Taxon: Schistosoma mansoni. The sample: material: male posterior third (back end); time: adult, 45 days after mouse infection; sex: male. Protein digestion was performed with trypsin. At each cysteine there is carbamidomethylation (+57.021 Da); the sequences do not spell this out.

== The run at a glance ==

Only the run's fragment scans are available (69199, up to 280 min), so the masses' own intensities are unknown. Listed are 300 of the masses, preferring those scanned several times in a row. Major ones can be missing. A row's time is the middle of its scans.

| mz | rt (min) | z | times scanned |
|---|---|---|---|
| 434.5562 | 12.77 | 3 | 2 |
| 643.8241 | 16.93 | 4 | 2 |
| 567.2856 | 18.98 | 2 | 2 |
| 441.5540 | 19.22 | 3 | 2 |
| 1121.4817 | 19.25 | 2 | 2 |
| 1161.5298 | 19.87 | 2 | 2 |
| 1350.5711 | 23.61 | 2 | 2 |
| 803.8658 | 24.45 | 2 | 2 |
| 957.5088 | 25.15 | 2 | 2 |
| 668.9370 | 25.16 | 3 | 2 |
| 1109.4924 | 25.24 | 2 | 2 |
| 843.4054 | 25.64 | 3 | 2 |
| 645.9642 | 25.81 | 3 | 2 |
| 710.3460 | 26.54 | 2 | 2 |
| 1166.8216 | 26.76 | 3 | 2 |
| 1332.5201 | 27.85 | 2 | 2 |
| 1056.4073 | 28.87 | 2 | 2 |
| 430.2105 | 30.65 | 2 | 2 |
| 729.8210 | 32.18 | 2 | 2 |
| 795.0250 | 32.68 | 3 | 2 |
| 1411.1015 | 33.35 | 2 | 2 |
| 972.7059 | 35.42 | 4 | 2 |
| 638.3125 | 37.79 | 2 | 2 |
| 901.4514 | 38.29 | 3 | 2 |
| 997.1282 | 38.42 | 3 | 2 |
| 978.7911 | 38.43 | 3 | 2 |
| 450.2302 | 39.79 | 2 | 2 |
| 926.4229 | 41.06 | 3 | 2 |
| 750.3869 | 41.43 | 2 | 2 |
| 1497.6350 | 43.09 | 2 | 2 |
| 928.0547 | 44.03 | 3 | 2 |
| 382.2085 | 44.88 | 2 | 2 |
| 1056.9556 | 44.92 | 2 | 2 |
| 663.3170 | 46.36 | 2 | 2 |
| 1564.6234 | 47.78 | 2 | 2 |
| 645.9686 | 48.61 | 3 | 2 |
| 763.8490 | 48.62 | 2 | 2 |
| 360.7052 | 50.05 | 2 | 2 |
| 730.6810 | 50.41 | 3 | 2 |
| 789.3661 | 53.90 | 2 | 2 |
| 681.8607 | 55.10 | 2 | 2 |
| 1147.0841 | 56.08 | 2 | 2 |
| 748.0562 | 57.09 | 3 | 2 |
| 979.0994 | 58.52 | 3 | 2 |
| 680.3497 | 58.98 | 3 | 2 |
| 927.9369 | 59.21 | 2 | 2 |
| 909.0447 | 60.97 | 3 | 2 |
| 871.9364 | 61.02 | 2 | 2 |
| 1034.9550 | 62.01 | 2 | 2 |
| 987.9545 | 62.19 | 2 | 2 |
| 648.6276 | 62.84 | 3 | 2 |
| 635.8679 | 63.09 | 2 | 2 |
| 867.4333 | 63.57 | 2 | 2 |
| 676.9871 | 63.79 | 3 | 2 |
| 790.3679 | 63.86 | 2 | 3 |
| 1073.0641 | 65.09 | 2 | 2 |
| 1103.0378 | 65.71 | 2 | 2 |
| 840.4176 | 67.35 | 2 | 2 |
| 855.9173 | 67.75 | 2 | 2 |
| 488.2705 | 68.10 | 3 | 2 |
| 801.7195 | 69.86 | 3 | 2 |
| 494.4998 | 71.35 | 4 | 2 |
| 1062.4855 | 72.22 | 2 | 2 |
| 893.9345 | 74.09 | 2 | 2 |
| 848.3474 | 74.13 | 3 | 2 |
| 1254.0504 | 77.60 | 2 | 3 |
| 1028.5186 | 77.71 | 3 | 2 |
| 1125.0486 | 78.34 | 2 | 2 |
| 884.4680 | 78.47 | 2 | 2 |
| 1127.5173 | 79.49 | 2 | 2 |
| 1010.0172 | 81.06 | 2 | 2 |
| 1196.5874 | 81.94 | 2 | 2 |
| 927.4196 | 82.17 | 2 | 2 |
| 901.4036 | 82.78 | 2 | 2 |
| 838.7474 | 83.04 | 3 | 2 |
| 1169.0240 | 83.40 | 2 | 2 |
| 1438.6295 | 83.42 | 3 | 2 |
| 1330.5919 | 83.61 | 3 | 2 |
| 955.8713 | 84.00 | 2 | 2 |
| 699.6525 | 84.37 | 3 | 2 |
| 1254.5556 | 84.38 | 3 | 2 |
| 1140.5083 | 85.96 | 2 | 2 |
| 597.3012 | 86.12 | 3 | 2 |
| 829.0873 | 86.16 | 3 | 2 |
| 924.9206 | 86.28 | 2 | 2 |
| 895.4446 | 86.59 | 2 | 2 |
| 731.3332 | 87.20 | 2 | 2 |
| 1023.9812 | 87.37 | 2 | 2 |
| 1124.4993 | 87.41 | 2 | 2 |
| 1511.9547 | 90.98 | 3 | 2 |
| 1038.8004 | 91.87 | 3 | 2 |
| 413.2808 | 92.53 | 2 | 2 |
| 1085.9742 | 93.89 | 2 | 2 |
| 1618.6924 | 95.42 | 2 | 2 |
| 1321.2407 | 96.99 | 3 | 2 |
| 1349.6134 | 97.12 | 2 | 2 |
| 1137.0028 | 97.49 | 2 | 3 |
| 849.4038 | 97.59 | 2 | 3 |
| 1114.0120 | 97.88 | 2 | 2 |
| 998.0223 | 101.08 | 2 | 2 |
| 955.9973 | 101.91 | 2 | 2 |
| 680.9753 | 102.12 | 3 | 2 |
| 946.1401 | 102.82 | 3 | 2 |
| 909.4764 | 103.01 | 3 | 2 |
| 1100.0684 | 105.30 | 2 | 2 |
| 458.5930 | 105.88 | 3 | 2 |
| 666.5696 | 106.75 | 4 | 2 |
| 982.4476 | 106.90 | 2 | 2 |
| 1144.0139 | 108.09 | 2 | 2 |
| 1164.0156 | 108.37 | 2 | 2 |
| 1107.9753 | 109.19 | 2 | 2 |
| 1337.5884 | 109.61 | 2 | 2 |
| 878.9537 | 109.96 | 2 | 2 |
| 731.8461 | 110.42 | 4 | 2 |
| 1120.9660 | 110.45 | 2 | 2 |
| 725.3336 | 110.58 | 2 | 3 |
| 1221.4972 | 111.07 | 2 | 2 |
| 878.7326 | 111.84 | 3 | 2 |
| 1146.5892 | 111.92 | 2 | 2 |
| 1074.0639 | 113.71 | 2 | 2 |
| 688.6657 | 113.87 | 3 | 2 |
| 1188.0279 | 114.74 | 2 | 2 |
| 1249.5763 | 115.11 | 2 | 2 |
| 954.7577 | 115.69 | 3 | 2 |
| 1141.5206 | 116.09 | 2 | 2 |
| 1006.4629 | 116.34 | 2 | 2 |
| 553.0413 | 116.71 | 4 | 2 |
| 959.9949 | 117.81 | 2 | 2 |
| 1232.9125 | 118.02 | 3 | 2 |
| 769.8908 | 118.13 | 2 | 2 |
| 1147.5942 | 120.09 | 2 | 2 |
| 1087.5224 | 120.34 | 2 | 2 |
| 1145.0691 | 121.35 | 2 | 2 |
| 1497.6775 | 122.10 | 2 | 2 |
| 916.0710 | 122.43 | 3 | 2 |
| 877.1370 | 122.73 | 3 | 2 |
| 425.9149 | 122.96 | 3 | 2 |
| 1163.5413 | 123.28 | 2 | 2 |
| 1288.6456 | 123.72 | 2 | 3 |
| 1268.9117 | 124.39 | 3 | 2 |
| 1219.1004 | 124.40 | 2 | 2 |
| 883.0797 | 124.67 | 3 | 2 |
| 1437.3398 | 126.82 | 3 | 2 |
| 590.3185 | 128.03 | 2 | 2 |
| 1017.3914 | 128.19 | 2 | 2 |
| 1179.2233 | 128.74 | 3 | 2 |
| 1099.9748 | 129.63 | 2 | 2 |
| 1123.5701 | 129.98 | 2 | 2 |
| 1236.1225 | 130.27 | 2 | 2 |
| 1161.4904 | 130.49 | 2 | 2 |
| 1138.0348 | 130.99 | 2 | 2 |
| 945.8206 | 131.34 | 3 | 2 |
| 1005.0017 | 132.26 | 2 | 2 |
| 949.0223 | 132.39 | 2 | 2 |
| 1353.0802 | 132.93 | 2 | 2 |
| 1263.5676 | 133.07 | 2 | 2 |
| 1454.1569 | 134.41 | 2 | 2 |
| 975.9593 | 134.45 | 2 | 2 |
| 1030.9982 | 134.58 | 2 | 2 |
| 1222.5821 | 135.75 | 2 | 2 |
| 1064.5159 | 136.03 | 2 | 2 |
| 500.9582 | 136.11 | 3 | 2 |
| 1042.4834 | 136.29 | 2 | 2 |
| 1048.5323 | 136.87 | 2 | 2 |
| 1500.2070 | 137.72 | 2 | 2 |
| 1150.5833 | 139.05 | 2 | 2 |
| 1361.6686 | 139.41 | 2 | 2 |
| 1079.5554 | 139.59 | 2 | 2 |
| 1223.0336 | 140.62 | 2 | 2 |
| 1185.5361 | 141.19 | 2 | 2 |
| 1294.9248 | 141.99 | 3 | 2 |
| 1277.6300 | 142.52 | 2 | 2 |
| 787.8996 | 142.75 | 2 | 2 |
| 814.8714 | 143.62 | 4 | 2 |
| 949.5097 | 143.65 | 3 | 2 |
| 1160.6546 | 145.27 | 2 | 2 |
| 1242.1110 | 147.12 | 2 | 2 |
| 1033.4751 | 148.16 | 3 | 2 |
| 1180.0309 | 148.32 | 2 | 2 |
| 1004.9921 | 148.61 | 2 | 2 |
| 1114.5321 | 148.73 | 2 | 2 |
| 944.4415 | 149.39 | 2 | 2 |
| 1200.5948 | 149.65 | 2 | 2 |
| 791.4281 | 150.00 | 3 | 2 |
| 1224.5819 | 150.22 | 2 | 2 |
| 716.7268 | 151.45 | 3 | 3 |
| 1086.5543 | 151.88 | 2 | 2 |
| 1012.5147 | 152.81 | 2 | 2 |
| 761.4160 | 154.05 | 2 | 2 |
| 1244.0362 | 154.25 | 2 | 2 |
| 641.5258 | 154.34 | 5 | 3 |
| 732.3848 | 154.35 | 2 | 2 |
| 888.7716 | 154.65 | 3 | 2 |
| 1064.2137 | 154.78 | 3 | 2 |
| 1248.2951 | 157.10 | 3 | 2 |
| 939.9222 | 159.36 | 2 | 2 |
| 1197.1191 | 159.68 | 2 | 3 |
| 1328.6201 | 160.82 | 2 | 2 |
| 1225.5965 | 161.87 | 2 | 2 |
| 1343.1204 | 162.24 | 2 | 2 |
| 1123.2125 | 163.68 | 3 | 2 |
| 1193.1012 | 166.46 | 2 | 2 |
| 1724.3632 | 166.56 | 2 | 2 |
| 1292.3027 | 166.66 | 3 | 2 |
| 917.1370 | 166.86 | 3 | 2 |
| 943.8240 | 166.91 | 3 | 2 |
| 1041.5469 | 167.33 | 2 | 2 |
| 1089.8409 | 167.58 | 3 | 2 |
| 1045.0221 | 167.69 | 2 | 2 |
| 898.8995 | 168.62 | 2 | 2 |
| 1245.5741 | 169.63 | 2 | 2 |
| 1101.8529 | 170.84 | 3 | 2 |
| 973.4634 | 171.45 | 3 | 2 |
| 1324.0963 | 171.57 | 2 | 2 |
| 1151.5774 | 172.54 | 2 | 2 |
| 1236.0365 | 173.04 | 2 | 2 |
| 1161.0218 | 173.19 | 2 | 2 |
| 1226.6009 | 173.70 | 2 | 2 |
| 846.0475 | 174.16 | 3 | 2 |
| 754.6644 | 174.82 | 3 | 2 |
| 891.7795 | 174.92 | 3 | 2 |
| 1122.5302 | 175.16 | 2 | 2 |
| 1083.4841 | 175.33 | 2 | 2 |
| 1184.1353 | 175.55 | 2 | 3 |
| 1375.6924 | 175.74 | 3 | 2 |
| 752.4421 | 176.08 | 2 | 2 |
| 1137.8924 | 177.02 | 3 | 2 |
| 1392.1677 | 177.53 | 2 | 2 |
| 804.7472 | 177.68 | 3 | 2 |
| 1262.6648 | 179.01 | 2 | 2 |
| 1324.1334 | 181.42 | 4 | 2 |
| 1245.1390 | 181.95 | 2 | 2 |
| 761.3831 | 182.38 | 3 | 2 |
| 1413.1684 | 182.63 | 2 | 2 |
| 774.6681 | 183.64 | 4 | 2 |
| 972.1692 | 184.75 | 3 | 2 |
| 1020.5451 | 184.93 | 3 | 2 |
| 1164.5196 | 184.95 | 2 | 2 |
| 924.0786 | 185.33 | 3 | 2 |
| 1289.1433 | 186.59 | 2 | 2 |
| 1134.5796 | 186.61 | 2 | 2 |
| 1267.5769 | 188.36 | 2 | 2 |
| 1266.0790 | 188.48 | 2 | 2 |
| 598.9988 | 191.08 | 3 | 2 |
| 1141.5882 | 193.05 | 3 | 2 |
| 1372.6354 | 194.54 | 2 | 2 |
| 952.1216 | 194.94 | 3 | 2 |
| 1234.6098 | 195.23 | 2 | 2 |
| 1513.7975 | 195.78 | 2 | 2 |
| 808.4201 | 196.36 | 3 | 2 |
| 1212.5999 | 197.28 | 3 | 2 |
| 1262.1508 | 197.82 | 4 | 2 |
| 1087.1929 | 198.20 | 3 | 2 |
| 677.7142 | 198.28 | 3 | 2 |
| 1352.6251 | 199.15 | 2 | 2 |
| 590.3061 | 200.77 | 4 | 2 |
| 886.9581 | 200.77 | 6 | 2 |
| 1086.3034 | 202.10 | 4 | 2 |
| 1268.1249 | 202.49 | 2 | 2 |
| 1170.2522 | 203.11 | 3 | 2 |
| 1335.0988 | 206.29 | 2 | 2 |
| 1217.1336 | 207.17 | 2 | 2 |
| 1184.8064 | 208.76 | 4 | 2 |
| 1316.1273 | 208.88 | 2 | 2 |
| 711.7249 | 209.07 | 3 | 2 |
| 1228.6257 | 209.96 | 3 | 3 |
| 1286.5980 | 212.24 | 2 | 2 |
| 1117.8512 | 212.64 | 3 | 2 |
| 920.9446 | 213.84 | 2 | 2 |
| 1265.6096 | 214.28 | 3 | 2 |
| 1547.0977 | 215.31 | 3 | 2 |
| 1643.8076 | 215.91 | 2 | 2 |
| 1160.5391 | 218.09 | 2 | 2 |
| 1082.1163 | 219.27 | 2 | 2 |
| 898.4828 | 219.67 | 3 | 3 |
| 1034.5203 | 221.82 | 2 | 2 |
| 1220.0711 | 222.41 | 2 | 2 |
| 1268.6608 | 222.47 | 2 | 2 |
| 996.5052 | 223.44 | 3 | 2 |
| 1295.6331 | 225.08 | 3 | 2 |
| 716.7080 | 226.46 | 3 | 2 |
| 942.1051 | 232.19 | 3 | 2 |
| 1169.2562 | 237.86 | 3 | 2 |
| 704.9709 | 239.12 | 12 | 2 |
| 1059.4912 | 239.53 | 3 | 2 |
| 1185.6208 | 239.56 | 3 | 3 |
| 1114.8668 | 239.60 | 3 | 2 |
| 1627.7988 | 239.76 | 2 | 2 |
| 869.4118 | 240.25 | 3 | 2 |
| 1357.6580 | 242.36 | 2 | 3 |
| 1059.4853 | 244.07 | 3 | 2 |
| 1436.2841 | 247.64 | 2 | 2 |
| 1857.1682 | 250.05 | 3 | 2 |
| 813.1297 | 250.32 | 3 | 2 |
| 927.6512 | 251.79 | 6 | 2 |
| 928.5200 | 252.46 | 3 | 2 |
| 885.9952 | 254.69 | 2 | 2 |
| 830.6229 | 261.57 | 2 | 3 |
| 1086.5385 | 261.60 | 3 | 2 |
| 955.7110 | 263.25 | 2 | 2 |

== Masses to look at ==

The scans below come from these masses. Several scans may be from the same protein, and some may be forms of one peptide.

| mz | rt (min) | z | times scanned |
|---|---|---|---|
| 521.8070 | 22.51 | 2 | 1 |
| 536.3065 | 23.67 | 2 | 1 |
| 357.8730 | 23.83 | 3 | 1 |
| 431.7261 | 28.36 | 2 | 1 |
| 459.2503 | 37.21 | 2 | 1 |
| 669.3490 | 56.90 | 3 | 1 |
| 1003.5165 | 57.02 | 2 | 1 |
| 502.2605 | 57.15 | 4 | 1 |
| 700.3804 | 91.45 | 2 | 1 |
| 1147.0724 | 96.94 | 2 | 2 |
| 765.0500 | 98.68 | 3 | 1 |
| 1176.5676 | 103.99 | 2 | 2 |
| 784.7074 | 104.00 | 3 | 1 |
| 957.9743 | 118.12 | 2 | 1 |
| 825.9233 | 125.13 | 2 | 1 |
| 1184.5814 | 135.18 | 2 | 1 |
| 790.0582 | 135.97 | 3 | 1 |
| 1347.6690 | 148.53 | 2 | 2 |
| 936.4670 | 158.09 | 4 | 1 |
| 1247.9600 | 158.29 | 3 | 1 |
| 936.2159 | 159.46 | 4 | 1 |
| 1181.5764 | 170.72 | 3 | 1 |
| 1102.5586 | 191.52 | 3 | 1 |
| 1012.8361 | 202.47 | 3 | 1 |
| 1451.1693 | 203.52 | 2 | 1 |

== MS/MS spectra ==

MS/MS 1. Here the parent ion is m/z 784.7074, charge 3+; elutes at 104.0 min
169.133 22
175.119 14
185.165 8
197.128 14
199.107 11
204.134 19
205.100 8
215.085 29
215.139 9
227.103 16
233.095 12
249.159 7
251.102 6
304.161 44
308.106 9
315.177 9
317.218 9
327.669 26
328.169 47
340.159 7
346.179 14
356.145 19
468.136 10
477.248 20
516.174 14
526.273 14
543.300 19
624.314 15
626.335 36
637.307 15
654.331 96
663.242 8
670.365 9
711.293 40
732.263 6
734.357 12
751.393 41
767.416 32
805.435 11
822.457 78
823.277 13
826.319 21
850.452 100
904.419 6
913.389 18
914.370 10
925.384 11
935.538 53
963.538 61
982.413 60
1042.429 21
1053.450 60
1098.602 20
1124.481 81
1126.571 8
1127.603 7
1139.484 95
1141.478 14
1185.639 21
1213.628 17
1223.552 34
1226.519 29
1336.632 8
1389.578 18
Labelled peaks: y2 at 204.134, y3 at 317.218, y4 at 477.248, y5 at 624.314, y7 at 913.389, y8 at 1042.429, y9 at 1139.484, y10 at 1226.519, y11 at 1389.578, b3 at 315.177, b5 at 526.273, b6 at 654.331, b6²⁺ at 327.669, b8 at 850.452, b9 at 963.538, b11 at 1213.628, b6-NH3 at 637.307, b7-NH3 at 734.357, a6 at 626.335, a8 at 822.457, a9 at 935.538, a11 at 1185.639, internal PNQ at 340.159, internal PEE at 356.145, internal CFC at 468.136, internal PEEC at 516.174, internal PEECF at 663.242, internal PEECFC at 823.277
Putative peptide: TGRPNQPVIYSPEECFCIGK, probability 99%

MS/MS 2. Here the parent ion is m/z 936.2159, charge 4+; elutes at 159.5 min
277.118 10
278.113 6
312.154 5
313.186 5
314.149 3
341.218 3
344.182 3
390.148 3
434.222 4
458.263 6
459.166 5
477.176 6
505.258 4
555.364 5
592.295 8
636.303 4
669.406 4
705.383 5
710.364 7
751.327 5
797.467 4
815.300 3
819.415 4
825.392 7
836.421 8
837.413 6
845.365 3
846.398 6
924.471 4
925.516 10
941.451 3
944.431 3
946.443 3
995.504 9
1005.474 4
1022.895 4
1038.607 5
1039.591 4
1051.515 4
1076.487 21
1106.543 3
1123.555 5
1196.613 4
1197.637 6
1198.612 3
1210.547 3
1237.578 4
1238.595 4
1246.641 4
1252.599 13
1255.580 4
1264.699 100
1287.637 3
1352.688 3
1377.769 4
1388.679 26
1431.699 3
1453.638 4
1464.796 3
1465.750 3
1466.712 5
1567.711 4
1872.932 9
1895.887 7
Labelled peaks: y5 at 636.303, y6 at 751.327, y9 at 1076.487, y12 at 1388.679, y17 at 1895.887, b7 at 819.415, y4-H2O at 458.263, b3-NH3 at 312.154
Putative peptide: AKEVLDYLNAQLSNTSVGSYSLPSKPLDDCSELK, probability 60%

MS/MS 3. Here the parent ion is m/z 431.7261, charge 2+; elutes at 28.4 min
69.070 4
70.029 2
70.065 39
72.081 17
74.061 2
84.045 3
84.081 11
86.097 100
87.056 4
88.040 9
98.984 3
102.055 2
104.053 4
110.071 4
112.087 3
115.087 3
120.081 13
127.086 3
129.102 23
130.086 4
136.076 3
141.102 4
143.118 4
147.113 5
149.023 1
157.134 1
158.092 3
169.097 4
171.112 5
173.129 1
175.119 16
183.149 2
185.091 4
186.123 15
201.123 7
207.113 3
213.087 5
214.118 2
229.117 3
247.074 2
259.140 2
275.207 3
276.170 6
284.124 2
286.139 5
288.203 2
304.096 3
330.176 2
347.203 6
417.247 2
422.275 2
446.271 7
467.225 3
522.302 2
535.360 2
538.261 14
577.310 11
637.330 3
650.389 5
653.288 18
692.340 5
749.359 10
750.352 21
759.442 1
Labelled peaks: y1 at 175.119, y3 at 347.203, y4 at 446.271, y5 at 577.310, y6 at 692.340, y7 at 749.359, b2 at 171.112, b3 at 286.139, y1-NH3 at 158.092, y2-NH3 at 259.140, y3-NH3 at 330.176, a2 at 143.118, internal DM at 247.074, internal GDM at 304.096, imm. V at 72.081, imm. T at 74.061, imm. L/I at 86.097, imm. D at 88.040, imm. M at 104.053, imm. R-NH3 at 112.087
Putative peptide: IGDMVATR, probability 99%

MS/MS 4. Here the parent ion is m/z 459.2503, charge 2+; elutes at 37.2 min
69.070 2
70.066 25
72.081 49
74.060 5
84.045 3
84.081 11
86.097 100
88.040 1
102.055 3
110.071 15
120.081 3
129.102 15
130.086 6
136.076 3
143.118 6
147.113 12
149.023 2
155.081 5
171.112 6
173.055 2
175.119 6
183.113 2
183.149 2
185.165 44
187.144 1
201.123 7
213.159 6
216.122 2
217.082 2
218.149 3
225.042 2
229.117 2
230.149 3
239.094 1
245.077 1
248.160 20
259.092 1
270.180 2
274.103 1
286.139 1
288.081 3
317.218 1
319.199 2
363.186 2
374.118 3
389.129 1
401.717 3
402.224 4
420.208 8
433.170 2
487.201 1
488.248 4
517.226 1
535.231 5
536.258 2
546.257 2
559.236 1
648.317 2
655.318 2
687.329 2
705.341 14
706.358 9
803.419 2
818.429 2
Labelled peaks: y1 at 147.113, y2 at 248.160, y3 at 363.186, y4 at 420.208, y5 at 535.231, y6 at 648.317, y7 at 705.341, y8 at 818.429, b2 at 213.159, b3 at 270.180, y1-H2O at 129.102, y1-NH3 at 130.086, y2-H2O at 230.149, y5-H2O at 517.226, y7-H2O at 687.329, a2 at 185.165, internal IG-CO at 143.118, internal IG at 171.112, internal DG at 173.055, internal LD-CO at 201.123, internal DT at 217.082, internal LD at 229.117, internal GDT at 274.103, internal GLD at 286.139, internal DGD at 288.081, internal DGDT at 389.129, imm. V at 72.081, imm. T at 74.060, imm. K-NH3 at 84.081, imm. L/I at 86.097, imm. D at 88.040
Putative peptide: VIGLDGDTK, probability 99%

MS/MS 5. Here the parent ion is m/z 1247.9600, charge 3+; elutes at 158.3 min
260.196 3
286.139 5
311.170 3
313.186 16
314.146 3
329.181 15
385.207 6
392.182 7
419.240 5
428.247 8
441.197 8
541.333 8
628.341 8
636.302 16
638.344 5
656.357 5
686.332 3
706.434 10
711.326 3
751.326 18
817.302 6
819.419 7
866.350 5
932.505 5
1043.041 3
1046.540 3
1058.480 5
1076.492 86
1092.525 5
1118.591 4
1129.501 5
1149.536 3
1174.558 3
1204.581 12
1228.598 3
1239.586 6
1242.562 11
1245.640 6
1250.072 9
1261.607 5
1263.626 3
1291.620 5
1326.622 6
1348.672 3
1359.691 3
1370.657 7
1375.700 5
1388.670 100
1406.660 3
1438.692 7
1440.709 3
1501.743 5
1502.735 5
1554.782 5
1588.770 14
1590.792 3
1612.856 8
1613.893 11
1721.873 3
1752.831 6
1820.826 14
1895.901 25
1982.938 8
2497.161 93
Labelled peaks: y2 at 260.196, y5 at 636.302, y6 at 751.326, y7 at 866.350, y9 at 1076.492, y10 at 1204.581, y11 at 1291.620, y12 at 1388.670, y13 at 1501.743, y14 at 1588.770, y17 at 1895.901, b3 at 329.181, b4 at 428.247, b5 at 541.333, b6 at 656.357, b7 at 819.419, b8 at 932.505, b9 at 1046.540, b11 at 1245.640, y9-H2O at 1058.480, y12-H2O at 1370.657, y12-NH3²⁺ at 686.332, b3-H2O at 311.170, b6-H2O at 638.344, internal AQL at 313.186, internal NAQ at 314.146, internal SLPS at 385.207, internal LDY at 392.182, internal PLDD at 441.197, y13 M+1 at 1502.735
Putative peptide: AKEVLDYLNAQLSNTSVGSYSLPSKPLDDCSELK, probability 99%

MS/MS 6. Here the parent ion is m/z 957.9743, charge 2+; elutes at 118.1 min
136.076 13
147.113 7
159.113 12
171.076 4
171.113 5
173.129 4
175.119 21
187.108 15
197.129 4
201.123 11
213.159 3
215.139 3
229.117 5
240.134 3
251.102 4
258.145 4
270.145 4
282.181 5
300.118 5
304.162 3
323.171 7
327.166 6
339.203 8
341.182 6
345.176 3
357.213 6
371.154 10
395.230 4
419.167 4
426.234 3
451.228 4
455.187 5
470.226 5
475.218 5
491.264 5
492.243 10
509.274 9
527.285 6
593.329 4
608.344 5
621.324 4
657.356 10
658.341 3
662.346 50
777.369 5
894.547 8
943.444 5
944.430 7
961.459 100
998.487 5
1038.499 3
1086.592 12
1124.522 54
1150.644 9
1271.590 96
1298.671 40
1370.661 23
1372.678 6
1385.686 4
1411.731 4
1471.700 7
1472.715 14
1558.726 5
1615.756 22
Labelled peaks: y1 at 175.119, y2 at 304.162, y4 at 492.243, y6 at 662.346, y7 at 777.369, y9 at 961.459, y10 at 1124.522, y11 at 1271.590, y12 at 1370.661, y13 at 1471.700, y14 at 1558.726, y15 at 1615.756, b2 at 187.108, b4 at 357.213, y4-NH3 at 475.218, y9-H2O at 943.444, y9-NH3 at 944.430, b3-H2O at 282.181, b4-H2O at 339.203, b5-H2O at 426.234, b6-H2O at 527.285, a2 at 159.113, internal IG at 171.113, internal TV-CO at 173.129, internal TV at 201.123, internal VI at 213.159, internal IGS-H2O at 240.134, internal IGS at 258.145, internal PSD at 300.118, internal GSTV at 345.176, internal PSDA at 371.154, internal PSDAV at 470.226, imm. Y at 136.076
Putative peptide: SVIGSTVFYPSDAVSTER, probability 99%

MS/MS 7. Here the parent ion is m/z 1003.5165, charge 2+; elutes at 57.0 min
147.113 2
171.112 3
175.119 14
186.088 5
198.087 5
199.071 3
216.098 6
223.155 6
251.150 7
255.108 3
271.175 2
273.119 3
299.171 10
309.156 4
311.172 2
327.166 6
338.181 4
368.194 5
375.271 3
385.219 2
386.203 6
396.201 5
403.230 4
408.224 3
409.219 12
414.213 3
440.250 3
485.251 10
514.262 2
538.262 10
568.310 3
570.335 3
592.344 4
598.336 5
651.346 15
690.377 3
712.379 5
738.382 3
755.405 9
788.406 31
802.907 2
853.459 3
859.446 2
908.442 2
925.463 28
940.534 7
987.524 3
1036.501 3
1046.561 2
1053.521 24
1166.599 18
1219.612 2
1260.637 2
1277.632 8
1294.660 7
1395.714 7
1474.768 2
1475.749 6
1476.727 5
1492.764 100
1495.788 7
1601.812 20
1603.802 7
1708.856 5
Labelled peaks: y1 at 175.119, y2 at 338.181, y3 at 409.219, y4 at 538.262, y5 at 651.346, y6 at 788.406, y7 at 925.463, y8 at 1053.521, y9 at 1166.599, y10 at 1294.660, y11 at 1395.714, y12 at 1492.764, b2 at 171.112, b3 at 299.171, b4 at 386.203, b5 at 514.262, y7-NH3 at 908.442, y8-NH3 at 1036.501, y10-NH3 at 1277.632, y12-NH3 at 1475.749, y13-NH3 at 1603.802, b4-H2O at 368.194, a3 at 271.175, internal GQ at 186.088, internal QS-H2O at 198.087, internal QS at 216.098, internal HL-CO at 223.155, internal HL at 251.150, internal GQS-H2O at 255.108, internal GQS at 273.119, internal QPT-H2O at 309.156, internal QPT at 327.166, internal PTQL at 440.250, internal PTQLQ at 568.310
Putative peptide: LGQSQPTQLQHHLEAYR, probability 99%

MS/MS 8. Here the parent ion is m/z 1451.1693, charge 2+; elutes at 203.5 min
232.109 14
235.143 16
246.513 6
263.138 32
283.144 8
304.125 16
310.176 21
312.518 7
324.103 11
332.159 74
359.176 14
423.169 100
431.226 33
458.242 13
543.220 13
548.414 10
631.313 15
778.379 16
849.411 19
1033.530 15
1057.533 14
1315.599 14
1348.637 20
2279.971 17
Labelled peaks: y2 at 310.176, y5 at 631.313, y6 at 778.379, y7 at 849.411, y9 at 1033.530, y11 at 1348.637, b2 at 263.138, b3 at 423.169, a2 at 235.143, internal YC at 324.103, internal CVV at 359.176
Putative peptide: VYCVVGDGESTEGSIWEALAFSSFYK, probability 90%

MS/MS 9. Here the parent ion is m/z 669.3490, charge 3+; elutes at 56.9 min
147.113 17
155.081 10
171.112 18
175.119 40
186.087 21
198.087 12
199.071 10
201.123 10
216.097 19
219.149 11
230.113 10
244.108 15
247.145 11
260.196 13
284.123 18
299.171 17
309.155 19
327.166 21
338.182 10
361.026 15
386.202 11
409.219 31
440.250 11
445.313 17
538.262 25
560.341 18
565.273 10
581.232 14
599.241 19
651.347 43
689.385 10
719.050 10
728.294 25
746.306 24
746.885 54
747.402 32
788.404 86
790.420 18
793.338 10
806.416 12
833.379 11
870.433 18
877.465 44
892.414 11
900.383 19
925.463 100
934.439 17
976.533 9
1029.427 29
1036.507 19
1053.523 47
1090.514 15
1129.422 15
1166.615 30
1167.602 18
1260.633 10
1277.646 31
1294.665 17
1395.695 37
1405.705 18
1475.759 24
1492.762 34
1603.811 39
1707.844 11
Same neutral mass as scan 7, at another charge and at about the same time. The peaks in common include scan 7's y4, y5, y6, y7, y8, y9, y10 and y12.
Labelled peaks: y1 at 175.119, y2 at 338.182, y3 at 409.219, y4 at 538.262, y5 at 651.347, y6 at 788.404, y7 at 925.463, y8 at 1053.523, y9 at 1166.615, y10 at 1294.665, y12 at 1492.762, y12²⁺ at 746.885, y14 at 1707.844, b2 at 171.112, b3 at 299.171, b4 at 386.202, y10-NH3 at 1277.646, internal GQ at 186.087, internal QS-H2O at 198.087, internal QS at 216.097, internal TQ at 230.113, internal QPT-H2O at 309.155, internal QPT at 327.166, internal PTQL at 440.250
Putative peptide: LGQSQPTQLQHHLEAYR, probability 90%

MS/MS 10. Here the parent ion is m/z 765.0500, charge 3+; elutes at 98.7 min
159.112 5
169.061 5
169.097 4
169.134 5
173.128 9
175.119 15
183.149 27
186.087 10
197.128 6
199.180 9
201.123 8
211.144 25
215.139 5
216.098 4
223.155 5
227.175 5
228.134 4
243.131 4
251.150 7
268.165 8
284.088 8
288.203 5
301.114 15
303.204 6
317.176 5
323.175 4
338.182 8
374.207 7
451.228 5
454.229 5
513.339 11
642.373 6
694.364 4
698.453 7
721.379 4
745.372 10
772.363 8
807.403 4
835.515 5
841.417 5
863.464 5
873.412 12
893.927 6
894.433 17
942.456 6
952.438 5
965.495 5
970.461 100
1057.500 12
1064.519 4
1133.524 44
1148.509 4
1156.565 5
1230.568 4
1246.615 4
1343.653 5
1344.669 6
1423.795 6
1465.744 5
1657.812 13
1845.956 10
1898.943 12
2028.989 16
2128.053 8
Labelled peaks: y3 at 303.204, y5 at 513.339, y7 at 698.453, y8 at 835.515, y17 at 1845.956, b2 at 186.087, b3 at 301.114, b2-NH3 at 169.061, b3-NH3 at 284.088
Putative peptide: GQDFPGIADQENWHGKPLGVK, probability 90%

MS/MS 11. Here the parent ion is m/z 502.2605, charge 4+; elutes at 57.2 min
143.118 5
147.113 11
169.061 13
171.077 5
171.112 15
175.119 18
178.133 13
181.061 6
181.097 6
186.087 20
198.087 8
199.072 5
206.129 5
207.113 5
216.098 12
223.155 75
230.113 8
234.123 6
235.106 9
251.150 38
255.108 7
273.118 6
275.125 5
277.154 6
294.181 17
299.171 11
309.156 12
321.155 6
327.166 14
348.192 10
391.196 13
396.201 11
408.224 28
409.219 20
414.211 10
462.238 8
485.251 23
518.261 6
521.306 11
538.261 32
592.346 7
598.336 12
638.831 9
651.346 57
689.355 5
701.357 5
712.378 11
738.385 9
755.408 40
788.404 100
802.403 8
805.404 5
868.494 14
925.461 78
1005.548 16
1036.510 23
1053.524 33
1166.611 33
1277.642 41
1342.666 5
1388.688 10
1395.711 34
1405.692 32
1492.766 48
Same neutral mass as scan 7, at another charge and at about the same time. The peaks in common include that scan's y4, y5, y6, y7, y8, y9, y11 and y12.
Labelled peaks: y1 at 175.119, y3 at 409.219, y4 at 538.261, y5 at 651.346, y6 at 788.404, y7 at 925.461, y7³⁺ at 309.156, y8 at 1053.524, y9 at 1166.611, y11 at 1395.711, y12 at 1492.766, b2 at 171.112, b3 at 299.171, y2-NH3 at 321.155, y8-H2O²⁺ at 518.261, y10-NH3 at 1277.642, y10-H2O²⁺ at 638.831, y11-H2O²⁺ at 689.355, y13-NH3²⁺ at 802.403, a2 at 143.118, internal GQ at 186.087, internal QS-H2O at 198.087, internal AY-CO at 207.113, internal QS at 216.098, internal HL-CO at 223.155, internal TQ at 230.113, internal AY at 235.106, internal HL at 251.150, internal GQS-H2O at 255.108, internal GQS at 273.118, internal HH at 275.125, internal QPT at 327.166
Putative peptide: LGQSQPTQLQHHLEAYR, probability 99%

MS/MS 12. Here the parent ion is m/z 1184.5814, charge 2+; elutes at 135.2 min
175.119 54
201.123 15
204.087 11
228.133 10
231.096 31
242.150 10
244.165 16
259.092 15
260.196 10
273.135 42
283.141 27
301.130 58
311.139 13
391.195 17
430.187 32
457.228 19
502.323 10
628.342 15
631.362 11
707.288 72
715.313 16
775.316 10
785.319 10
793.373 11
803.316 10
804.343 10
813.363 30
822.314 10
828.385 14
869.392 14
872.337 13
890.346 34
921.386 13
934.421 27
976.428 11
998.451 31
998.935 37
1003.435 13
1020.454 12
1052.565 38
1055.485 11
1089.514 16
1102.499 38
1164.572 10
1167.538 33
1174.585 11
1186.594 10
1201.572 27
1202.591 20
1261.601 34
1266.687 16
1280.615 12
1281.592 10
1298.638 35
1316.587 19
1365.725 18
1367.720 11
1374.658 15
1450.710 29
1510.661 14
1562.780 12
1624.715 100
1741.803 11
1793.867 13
Labelled peaks: y2 at 260.196, y4 at 502.323, y5 at 631.362, y9 at 1052.565, y11 at 1266.687, y12 at 1365.725, b2 at 231.096, b7 at 803.316, b8 at 890.346, b9 at 1003.435, b10 at 1102.499, b11 at 1201.572, b12 at 1316.587, b14 at 1510.661, b15 at 1624.715, b16²⁺ at 869.392, b18²⁺ at 998.451, b7-H2O at 785.319, b8-H2O at 872.337, b15-NH3²⁺ at 804.343, a7 at 775.316
Putative peptide: TEAFGCHSIVVDGHNIEELLK, probability 99%

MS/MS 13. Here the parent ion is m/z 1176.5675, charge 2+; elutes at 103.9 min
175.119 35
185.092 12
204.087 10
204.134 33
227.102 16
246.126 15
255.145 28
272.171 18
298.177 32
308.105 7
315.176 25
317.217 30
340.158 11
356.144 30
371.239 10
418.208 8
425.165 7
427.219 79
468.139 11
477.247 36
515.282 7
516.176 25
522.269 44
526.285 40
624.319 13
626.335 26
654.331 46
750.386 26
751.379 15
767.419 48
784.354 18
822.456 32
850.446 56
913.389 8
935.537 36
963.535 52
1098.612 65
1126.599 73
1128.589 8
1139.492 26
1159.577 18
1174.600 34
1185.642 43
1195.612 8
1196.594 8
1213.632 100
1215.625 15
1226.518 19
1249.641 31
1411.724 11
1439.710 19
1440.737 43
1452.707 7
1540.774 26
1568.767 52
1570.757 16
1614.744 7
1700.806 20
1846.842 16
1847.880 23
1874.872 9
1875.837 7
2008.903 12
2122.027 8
The same neutral mass as scan 1, in a different charge state and at about the same time. Shared peaks include scan 1's b11, y2, y3, y4, y5, y7, y9 and y10.
Labelled peaks: y2 at 204.134, y3 at 317.217, y4 at 477.247, y5 at 624.319, y6 at 784.354, y7 at 913.389, y9 at 1139.492, y10 at 1226.518, b3 at 315.176, b6 at 654.331, b7 at 751.379, b8 at 850.446, b9 at 963.535, b10 at 1126.599, b11 at 1213.632, b13 at 1439.710, b14 at 1568.767, b11-H2O at 1195.612, b11-NH3 at 1196.594, a6 at 626.335, a8 at 822.456, a9 at 935.537, a11 at 1185.642, a13 at 1411.724, a14 at 1540.774, internal PEE at 356.144, internal CFC at 468.139, internal PEEC at 516.176
Putative peptide: TGRPNQPVIYSPEECFCIGK, probability 90%

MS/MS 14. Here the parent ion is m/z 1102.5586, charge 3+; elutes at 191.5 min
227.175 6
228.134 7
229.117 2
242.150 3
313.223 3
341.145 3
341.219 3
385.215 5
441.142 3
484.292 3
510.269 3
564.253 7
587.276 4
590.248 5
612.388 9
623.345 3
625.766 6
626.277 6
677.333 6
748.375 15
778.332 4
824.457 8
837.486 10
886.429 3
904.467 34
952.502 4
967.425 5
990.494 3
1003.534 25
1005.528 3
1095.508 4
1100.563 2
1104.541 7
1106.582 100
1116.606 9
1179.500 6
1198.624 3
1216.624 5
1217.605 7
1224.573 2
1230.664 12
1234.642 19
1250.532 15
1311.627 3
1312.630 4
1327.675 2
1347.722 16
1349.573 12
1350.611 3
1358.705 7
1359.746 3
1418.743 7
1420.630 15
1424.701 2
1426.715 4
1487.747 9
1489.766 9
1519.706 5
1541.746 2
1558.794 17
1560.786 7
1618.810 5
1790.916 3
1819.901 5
Labelled peaks: y5 at 564.253, y6 at 677.333, y7 at 748.375, y9 at 904.467, y10 at 1003.534, y11 at 1116.606, y12 at 1230.664, y13 at 1358.705, y15 at 1558.794, b3 at 385.215, b4 at 484.292, b5 at 612.388, b7 at 824.457, b11 at 1327.675, b12 at 1487.747, y15-NH3 at 1541.746, internal GVA at 228.134, internal AIG at 242.150, internal PDQ at 341.145, internal GVAI at 341.219, internal PDQFV at 587.276
Putative peptide: LRDVKPDQFVECFIAEQNLVGVAIGCATR, probability 99%

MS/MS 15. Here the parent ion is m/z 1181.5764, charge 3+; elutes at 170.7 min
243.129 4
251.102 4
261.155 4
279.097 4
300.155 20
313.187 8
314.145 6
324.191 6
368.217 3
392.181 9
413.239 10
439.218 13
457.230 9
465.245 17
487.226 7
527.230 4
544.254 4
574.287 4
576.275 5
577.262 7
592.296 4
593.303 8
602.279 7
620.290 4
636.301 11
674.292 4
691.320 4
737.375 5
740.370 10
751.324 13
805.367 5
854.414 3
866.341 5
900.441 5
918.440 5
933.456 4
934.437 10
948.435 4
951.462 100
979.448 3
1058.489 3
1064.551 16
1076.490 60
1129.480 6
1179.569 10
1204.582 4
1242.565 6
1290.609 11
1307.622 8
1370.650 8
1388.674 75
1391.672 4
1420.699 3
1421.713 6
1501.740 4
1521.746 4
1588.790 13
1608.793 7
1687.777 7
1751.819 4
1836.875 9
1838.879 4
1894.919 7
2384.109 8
Relative to scan 5, this peptide measures about 199.15 Da lighter. The peaks in common include that scan's y5, y6, y7, y9, y10, y12, y13 and y14.
Labelled peaks: y5 at 636.301, y6 at 751.324, y7 at 866.341, y8 at 979.448, y9 at 1076.490, y10 at 1204.582, y12 at 1388.674, y13 at 1501.740, y14 at 1588.790, y15 at 1751.819, y16 at 1838.879, y22 at 2384.109, b4 at 457.230, b5 at 620.290, b8 at 918.440, y9-H2O at 1058.489, y12-H2O at 1370.650, b3-H2O at 324.191, b4-H2O at 439.218, b5-H2O at 602.279, b8-H2O at 900.441, a5 at 592.296, internal SY at 251.102, internal DY at 279.097, internal AQL at 313.187, internal NAQ at 314.145, internal LDY at 392.181
Putative peptide: EVLDYLNAQLSNTSVGSYSLPSKPLDDCSELK, probability 90%
Apparently also in the isolation window: LGELLNNSTLQDIPNFQGFNK/2 at m/z 1181.61, with y2 at 261.155, b3 at 300.155, b4 at 413.239, y4 at 465.245, y5 at 593.303, y6 at 740.370, y7 at 854.414, y8 at 951.462, y9 at 1064.551, y10 at 1179.569, y14 at 1608.793, y16 at 1836.875

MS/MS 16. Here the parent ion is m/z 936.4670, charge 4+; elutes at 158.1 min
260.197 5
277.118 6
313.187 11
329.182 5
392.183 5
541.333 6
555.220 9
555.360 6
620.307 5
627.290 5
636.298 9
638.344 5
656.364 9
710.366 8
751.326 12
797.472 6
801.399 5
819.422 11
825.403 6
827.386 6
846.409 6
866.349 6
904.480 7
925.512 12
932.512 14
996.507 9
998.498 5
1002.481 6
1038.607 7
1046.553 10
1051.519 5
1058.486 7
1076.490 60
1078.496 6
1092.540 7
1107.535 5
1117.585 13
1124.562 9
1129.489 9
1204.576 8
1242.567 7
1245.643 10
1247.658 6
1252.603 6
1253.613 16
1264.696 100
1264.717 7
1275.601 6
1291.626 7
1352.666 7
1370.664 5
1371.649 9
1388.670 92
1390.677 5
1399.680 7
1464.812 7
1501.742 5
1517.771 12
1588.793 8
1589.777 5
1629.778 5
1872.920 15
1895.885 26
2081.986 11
Labelled peaks: y2 at 260.197, y5 at 636.298, y6 at 751.326, y7 at 866.349, y9 at 1076.490, y10 at 1204.576, y11 at 1291.626, y12 at 1388.670, y13 at 1501.742, y14 at 1588.793, y17 at 1895.885, y19 at 2081.986, b3 at 329.182, b5 at 541.333, b6 at 656.364, b7 at 819.422, b8 at 932.512, b9 at 1046.553, b10 at 1117.585, b11 at 1245.643, y9-H2O at 1058.486, y12-H2O at 1370.664, y12-NH3 at 1371.649, b6-H2O at 638.344, b7-H2O at 801.399, internal AQL at 313.187, internal LDY at 392.183
Putative peptide: AKEVLDYLNAQLSNTSVGSYSLPSKPLDDCSELK with an M+1 precursor, probability 60%; AKEVLDYLNAQLSN[Deamidated]TSVGSYSLPSKPLDDCSELK, probability 25%

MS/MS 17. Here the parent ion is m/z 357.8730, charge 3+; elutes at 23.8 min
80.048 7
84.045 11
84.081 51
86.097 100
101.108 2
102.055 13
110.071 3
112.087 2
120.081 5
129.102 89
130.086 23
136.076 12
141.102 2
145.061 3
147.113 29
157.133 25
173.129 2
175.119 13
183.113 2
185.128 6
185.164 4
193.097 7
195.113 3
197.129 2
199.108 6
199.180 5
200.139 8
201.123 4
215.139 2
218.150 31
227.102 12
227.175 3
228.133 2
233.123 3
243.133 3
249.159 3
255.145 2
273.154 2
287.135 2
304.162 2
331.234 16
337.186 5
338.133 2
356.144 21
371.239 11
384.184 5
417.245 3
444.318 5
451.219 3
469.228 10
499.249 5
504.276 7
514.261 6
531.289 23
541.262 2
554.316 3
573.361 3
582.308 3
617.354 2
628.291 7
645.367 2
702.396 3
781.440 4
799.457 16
Labelled peaks: y1 at 147.113, y2 at 218.150, y3 at 331.234, y4 at 444.318, y5 at 573.361, y6 at 702.396, y7 at 799.457, b2 at 145.061, b3 at 273.154, b5 at 499.249, b6 at 628.291, y1-H2O at 129.102, y1-NH3 at 130.086, y2-H2O at 200.139, y2-NH3 at 201.123, y7-H2O at 781.440, b3-H2O at 255.145, internal PEE-H2O at 338.133, internal PEE at 356.144, internal PEEL at 469.228, internal PEELL at 582.308, imm. E-H2O at 84.045, imm. K-NH3 at 84.081, imm. L/I at 86.097, imm. K at 101.108, imm. E at 102.055
Putative peptide: SGKPEELLAK, probability 99%

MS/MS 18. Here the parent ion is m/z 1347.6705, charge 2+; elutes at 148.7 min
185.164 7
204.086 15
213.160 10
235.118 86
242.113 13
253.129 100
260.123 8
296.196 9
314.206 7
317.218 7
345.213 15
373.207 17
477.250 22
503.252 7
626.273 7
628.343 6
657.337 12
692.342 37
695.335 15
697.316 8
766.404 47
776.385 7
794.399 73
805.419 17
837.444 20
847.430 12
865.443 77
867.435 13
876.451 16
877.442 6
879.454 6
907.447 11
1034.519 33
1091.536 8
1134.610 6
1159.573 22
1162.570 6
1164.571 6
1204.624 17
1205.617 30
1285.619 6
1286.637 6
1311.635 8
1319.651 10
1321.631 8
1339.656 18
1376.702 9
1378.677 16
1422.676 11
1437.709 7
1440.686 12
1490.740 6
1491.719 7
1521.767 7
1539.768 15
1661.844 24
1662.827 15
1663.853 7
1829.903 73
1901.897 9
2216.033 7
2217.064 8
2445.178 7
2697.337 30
Labelled peaks: y3 at 317.218, y4 at 477.250, y6 at 692.342, y7 at 805.419, y8 at 876.451, y10 at 1034.519, y12 at 1204.624, y13 at 1319.651, y14 at 1376.702, y19 at 1829.903, b2 at 213.160, b3 at 314.206, b6 at 657.337, b7 at 794.399, b8 at 865.443, b10 at 1091.536, b15 at 1490.740, b3-H2O at 296.196, b7-H2O at 776.385, b8-H2O at 847.430, a2 at 185.164, a7 at 766.404, a8 at 837.444
Putative peptide: VLTVEDHAPEGGIGDAVSAALSQCGIK, probability 99%

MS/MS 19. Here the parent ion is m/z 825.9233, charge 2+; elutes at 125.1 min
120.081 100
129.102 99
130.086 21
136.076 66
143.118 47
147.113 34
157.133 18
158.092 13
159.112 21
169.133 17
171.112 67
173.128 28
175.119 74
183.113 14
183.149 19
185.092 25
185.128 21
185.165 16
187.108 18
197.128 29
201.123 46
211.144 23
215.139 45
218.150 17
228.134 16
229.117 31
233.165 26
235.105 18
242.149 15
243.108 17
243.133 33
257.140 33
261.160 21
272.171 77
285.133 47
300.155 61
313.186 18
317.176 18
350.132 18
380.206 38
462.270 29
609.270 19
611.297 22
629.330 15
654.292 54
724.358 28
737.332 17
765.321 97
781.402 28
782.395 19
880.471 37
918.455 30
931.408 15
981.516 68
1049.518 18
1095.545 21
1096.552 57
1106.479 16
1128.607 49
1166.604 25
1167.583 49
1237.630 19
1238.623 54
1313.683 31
Labelled peaks: y1 at 175.119, y4 at 611.297, y6 at 781.402, y7 at 880.471, y8 at 981.516, y9 at 1096.552, y10 at 1167.583, y11 at 1238.623, b2 at 171.112, b3 at 300.155, y1-NH3 at 158.092, a2 at 143.118, imm. Y at 136.076
Putative peptide: AVELAAN[Deamidated]TVGICYIR, probability 99%

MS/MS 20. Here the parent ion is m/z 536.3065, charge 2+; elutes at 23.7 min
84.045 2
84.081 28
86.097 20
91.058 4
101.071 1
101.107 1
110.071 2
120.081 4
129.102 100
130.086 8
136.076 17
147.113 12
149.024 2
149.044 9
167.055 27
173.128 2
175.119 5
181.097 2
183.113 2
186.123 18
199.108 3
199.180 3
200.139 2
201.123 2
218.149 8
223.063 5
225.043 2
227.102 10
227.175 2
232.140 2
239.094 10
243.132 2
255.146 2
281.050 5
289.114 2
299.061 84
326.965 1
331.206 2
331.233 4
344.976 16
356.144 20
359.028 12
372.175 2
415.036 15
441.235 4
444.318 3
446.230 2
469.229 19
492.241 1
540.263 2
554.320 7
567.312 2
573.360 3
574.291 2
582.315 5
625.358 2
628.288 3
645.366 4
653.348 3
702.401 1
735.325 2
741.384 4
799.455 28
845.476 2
Same neutral mass as scan 17, in a different charge state and at about the same time. Shared peaks include that scan's b6, y1, y2, y3, y4, y5, y6 and y7.
Labelled peaks: y1 at 147.113, y2 at 218.149, y3 at 331.233, y4 at 444.318, y5 at 573.360, y6 at 702.401, y7 at 799.455, b6 at 628.288, b7 at 741.384, y1-H2O at 129.102, y1-NH3 at 130.086, y2-H2O at 200.139, y2-NH3 at 201.123, b3-H2O at 255.146, imm. E-H2O at 84.045, imm. K-NH3 at 84.081, imm. L/I at 86.097, imm. K at 101.107
Putative peptide: SGKPEELLAK, probability 99%

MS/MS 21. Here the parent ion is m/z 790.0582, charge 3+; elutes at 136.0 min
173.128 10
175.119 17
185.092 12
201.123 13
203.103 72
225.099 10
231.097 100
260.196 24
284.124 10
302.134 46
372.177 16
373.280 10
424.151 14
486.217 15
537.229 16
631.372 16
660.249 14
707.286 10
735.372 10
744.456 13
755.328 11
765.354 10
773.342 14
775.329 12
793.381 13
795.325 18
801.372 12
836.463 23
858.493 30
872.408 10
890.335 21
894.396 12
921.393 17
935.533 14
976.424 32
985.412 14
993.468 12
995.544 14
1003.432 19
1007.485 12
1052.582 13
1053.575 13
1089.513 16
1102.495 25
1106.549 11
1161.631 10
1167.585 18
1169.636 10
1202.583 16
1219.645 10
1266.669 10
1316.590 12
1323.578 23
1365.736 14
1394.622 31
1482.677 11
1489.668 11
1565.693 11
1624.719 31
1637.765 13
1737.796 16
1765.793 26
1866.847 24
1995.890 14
Same neutral mass as scan 12, at another charge. Recurring here: that scan's b10, b12, b15, y2, y5, y9, y11 and y12.
Labelled peaks: y2 at 260.196, y3 at 373.280, y5 at 631.372, y6 at 744.456, y7 at 858.493, y8 at 995.544, y9 at 1052.582, y10 at 1167.585, y11 at 1266.669, y12 at 1365.736, b2 at 231.097, b3 at 302.134, b8 at 890.335, b9 at 1003.432, b10 at 1102.495, b12 at 1316.590, b15 at 1624.719, b16 at 1737.796, b17 at 1866.847, b18 at 1995.890, b3-H2O at 284.124, b9-H2O at 985.412, a2 at 203.103, internal SI-CO at 173.128, internal SI at 201.123, internal HS at 225.099, internal IEE at 372.177, internal NIEE at 486.217
Putative peptide: TEAFGCHSIVVDGHNIEELLK, probability 99%

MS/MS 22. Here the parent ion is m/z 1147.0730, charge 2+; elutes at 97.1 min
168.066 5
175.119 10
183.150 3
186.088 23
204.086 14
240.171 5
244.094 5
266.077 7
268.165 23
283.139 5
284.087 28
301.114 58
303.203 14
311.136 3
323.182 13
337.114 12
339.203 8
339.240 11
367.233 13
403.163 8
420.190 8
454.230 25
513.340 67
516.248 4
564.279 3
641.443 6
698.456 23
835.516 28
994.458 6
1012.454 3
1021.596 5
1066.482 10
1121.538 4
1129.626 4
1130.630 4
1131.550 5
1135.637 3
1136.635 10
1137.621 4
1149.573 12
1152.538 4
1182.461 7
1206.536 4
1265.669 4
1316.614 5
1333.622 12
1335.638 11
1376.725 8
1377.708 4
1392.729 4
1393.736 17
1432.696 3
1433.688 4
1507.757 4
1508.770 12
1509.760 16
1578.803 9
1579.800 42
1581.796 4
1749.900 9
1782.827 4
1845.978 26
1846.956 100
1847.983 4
Same neutral mass as scan 10, at another charge, but 2 min earlier. Recurring here: that scan's b2, b3, y3, y5, y7, y8 and y17.
Labelled peaks: y3 at 303.203, y5 at 513.340, y7 at 698.456, y8 at 835.516, y9 at 1021.596, y10 at 1135.637, y12 at 1392.729, y13 at 1507.757, y14 at 1578.803, y17 at 1845.978, b2 at 186.088, b3 at 301.114, b3-NH3 at 284.087, internal PGI at 268.165, internal HGK at 323.182, internal PGIA at 339.203, internal KPL at 339.240, internal PLGV at 367.233, internal PGIAD at 454.230
Putative peptide: GQDFPGIADQENWHGKPLGVK, probability 99%

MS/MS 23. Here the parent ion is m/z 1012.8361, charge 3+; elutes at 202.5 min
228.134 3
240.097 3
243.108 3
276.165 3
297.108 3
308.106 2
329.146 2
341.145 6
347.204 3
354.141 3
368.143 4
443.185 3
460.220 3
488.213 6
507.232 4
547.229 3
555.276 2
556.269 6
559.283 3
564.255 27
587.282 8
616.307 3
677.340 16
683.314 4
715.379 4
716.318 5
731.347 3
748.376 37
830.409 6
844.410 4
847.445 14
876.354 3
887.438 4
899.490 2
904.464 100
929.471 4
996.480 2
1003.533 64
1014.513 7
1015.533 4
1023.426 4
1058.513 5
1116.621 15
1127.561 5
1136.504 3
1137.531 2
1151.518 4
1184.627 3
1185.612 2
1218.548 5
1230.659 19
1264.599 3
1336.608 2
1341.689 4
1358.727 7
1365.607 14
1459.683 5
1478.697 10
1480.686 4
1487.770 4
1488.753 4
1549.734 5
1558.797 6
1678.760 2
Against scan 14, the neutral mass is about 269.17 Da lighter. The peaks in common include that scan's y6, y7, y9, y10, y11, y12, y13 and y15. Moved by the same mass: scan 14's b7 to 555.276 (b5 here), b11 to 1058.513 (b9 here).
Labelled peaks: y2 at 276.165, y3 at 347.204, y4 at 507.232, y5 at 564.255, y6 at 677.340, y7 at 748.376, y8 at 847.445, y9 at 904.464, y10 at 1003.533, y11 at 1116.621, y12 at 1230.659, y13 at 1358.727, y14 at 1487.770, y15 at 1558.797, b5 at 555.276, b7 at 830.409, b8 at 929.471, b9 at 1058.513, b10 at 1218.548, b11 at 1365.607, b11²⁺ at 683.314, b12 at 1478.697, b13 at 1549.734, b14 at 1678.760, y5-NH3 at 547.229, y7-NH3 at 731.347, y9-NH3 at 887.438, y13-NH3 at 1341.689, internal NL at 228.134, internal QN at 243.108, internal CF at 308.106, internal AEQ at 329.146, internal PDQ at 341.145, internal AEQN at 443.185, internal PDQF at 488.213, internal PDQFV at 587.282
Putative peptide: DVKPDQFVECFIAEQNLVGVAIGCATR, probability 99%

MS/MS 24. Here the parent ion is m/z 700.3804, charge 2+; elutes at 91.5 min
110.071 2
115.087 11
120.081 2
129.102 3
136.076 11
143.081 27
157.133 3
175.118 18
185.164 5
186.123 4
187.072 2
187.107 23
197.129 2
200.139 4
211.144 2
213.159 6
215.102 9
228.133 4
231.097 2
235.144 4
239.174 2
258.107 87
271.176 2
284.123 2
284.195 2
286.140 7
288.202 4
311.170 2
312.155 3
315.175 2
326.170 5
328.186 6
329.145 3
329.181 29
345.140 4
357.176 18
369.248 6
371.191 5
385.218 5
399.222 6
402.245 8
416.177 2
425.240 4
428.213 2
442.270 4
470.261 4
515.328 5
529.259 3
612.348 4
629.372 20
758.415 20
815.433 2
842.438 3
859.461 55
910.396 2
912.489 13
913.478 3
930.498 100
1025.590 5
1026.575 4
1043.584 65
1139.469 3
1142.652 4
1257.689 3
Labelled peaks: y1 at 175.118, y2 at 288.202, y3 at 402.245, y4 at 515.328, y5 at 629.372, y6 at 758.415, y7 at 859.461, y8 at 930.498, y9 at 1043.584, y10 at 1142.652, y11 at 1257.689, b2 at 143.081, b3 at 258.107, b4 at 357.176, b5 at 470.261, y2-NH3 at 271.176, y3-NH3 at 385.218, y5-NH3 at 612.348, y7-NH3 at 842.438, y8-H2O at 912.489, y8-NH3 at 913.478, a2 at 115.087, a4 at 329.181, internal VL-CO at 185.164, internal AD at 187.072, internal DV-CO at 187.107, internal NI-CO at 200.139, internal VL at 213.159, internal DV at 215.102, internal NI at 228.133, internal TE at 231.097, internal VLA at 284.195, internal ADV at 286.140, internal DVL at 328.186, internal TEN at 345.140, internal ADVL at 399.222, internal ATEN at 416.177
Putative peptide: AADVLATENINIR, probability 99%

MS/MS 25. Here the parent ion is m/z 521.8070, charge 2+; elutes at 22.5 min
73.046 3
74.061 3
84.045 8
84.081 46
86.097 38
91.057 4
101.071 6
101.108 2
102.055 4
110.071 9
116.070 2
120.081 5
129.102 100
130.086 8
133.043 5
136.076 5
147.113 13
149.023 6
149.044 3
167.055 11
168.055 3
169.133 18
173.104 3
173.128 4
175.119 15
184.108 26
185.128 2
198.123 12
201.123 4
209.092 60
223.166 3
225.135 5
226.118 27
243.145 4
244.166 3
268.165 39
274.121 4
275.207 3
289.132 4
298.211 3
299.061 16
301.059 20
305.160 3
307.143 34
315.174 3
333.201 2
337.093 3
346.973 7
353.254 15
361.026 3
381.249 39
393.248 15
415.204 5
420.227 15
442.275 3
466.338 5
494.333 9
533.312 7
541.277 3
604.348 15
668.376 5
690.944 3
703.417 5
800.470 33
Labelled peaks: y1 at 147.113, y2 at 307.143, y3 at 420.227, y4 at 533.312, y5 at 604.348, y6 at 703.417, y7 at 800.470, b2 at 243.145, y1-H2O at 129.102, y1-NH3 at 130.086, y2-H2O at 289.132, b2-H2O at 225.135, b2-NH3 at 226.118, internal PVA at 268.165, internal ALI at 298.211, internal PVAL at 381.249, internal PVALI at 494.333, imm. K-NH3 at 84.081, imm. L/I at 86.097, imm. K at 101.108, imm. C(cam) at 133.043
Putative peptide: NKPVALICK, probability 99%

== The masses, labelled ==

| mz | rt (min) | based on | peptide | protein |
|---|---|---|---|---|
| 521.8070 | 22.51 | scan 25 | NKPVALICK | transketolase (A0A5K4F1T0) |
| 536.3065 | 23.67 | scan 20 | SGKPEELLAK | transketolase (A0A5K4F1T0) |
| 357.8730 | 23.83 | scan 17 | SGKPEELLAK | transketolase (A0A5K4F1T0) |
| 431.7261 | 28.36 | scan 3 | IGDMVATR | transketolase (A0A5K4F1T0) |
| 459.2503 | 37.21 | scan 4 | VIGLDGDTK | transketolase (A0A5K4F1T0) |
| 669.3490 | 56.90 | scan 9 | LGQSQPTQLQHHLEAYR | transketolase (A0A5K4F1T0) |
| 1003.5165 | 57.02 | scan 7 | LGQSQPTQLQHHLEAYR | transketolase (A0A5K4F1T0) |
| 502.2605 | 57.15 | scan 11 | LGQSQPTQLQHHLEAYR | transketolase (A0A5K4F1T0) |
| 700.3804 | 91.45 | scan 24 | AADVLATENINIR | transketolase (A0A5K4F1T0) |
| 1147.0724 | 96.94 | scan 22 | GQDFPGIADQENWHGKPLGVK | transketolase (A0A5K4F1T0) |
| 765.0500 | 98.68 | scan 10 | GQDFPGIADQENWHGKPLGVK | transketolase (A0A5K4F1T0) |
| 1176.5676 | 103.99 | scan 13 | TGRPNQPVIYSPEECFCIGK | transketolase (A0A5K4F1T0) |
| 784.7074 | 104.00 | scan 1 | TGRPNQPVIYSPEECFCIGK | transketolase (A0A5K4F1T0) |
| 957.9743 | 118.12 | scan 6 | SVIGSTVFYPSDAVSTER | transketolase (A0A5K4F1T0) |
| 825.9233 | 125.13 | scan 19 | AVELAAN[Deamidated]TVGICYIR | transketolase (A0A5K4F1T0) |
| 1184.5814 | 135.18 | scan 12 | TEAFGCHSIVVDGHNIEELLK | transketolase (A0A5K4F1T0) |
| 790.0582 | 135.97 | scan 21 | TEAFGCHSIVVDGHNIEELLK | transketolase (A0A5K4F1T0) |
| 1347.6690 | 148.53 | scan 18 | VLTVEDHAPEGGIGDAVSAALSQCGIK | transketolase (A0A5K4F1T0) |
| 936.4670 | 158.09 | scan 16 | AKEVLDYLNAQLSNTSVGSYSLPSKPLDDCSELK with an M+1 precursor (uncertain) | transketolase (A0A5K4F1T0) |
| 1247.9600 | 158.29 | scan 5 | AKEVLDYLNAQLSNTSVGSYSLPSKPLDDCSELK | transketolase (A0A5K4F1T0) |
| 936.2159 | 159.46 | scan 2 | AKEVLDYLNAQLSNTSVGSYSLPSKPLDDCSELK (uncertain) | transketolase (A0A5K4F1T0), if the peptide is right |
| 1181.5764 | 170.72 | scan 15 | EVLDYLNAQLSNTSVGSYSLPSKPLDDCSELK | transketolase (A0A5K4F1T0) |
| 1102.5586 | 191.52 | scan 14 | LRDVKPDQFVECFIAEQNLVGVAIGCATR | transketolase (A0A5K4F1T0) |
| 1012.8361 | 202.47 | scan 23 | DVKPDQFVECFIAEQNLVGVAIGCATR | transketolase (A0A5K4F1T0) |
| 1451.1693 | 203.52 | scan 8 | VYCVVGDGESTEGSIWEALAFSSFYK | transketolase (A0A5K4F1T0) |

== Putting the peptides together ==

- Scans 1, 3, 4, 5, 6, 7, 8, 9, 10, 11, 12, 13, 14, 15, 16, 17, 18, 19, 20, 21, 22, 23, 24 and 25: 17 peptides of transketolase (A0A5K4F1T0). These scans cover residues 141-166, 179-195, 198-218, 228-236, 240-294, 309-316, 333-341, 349-377, 437-489, 518-530, 556-582 and 596-605 of its 624 residues. Scan 2 may belong here too.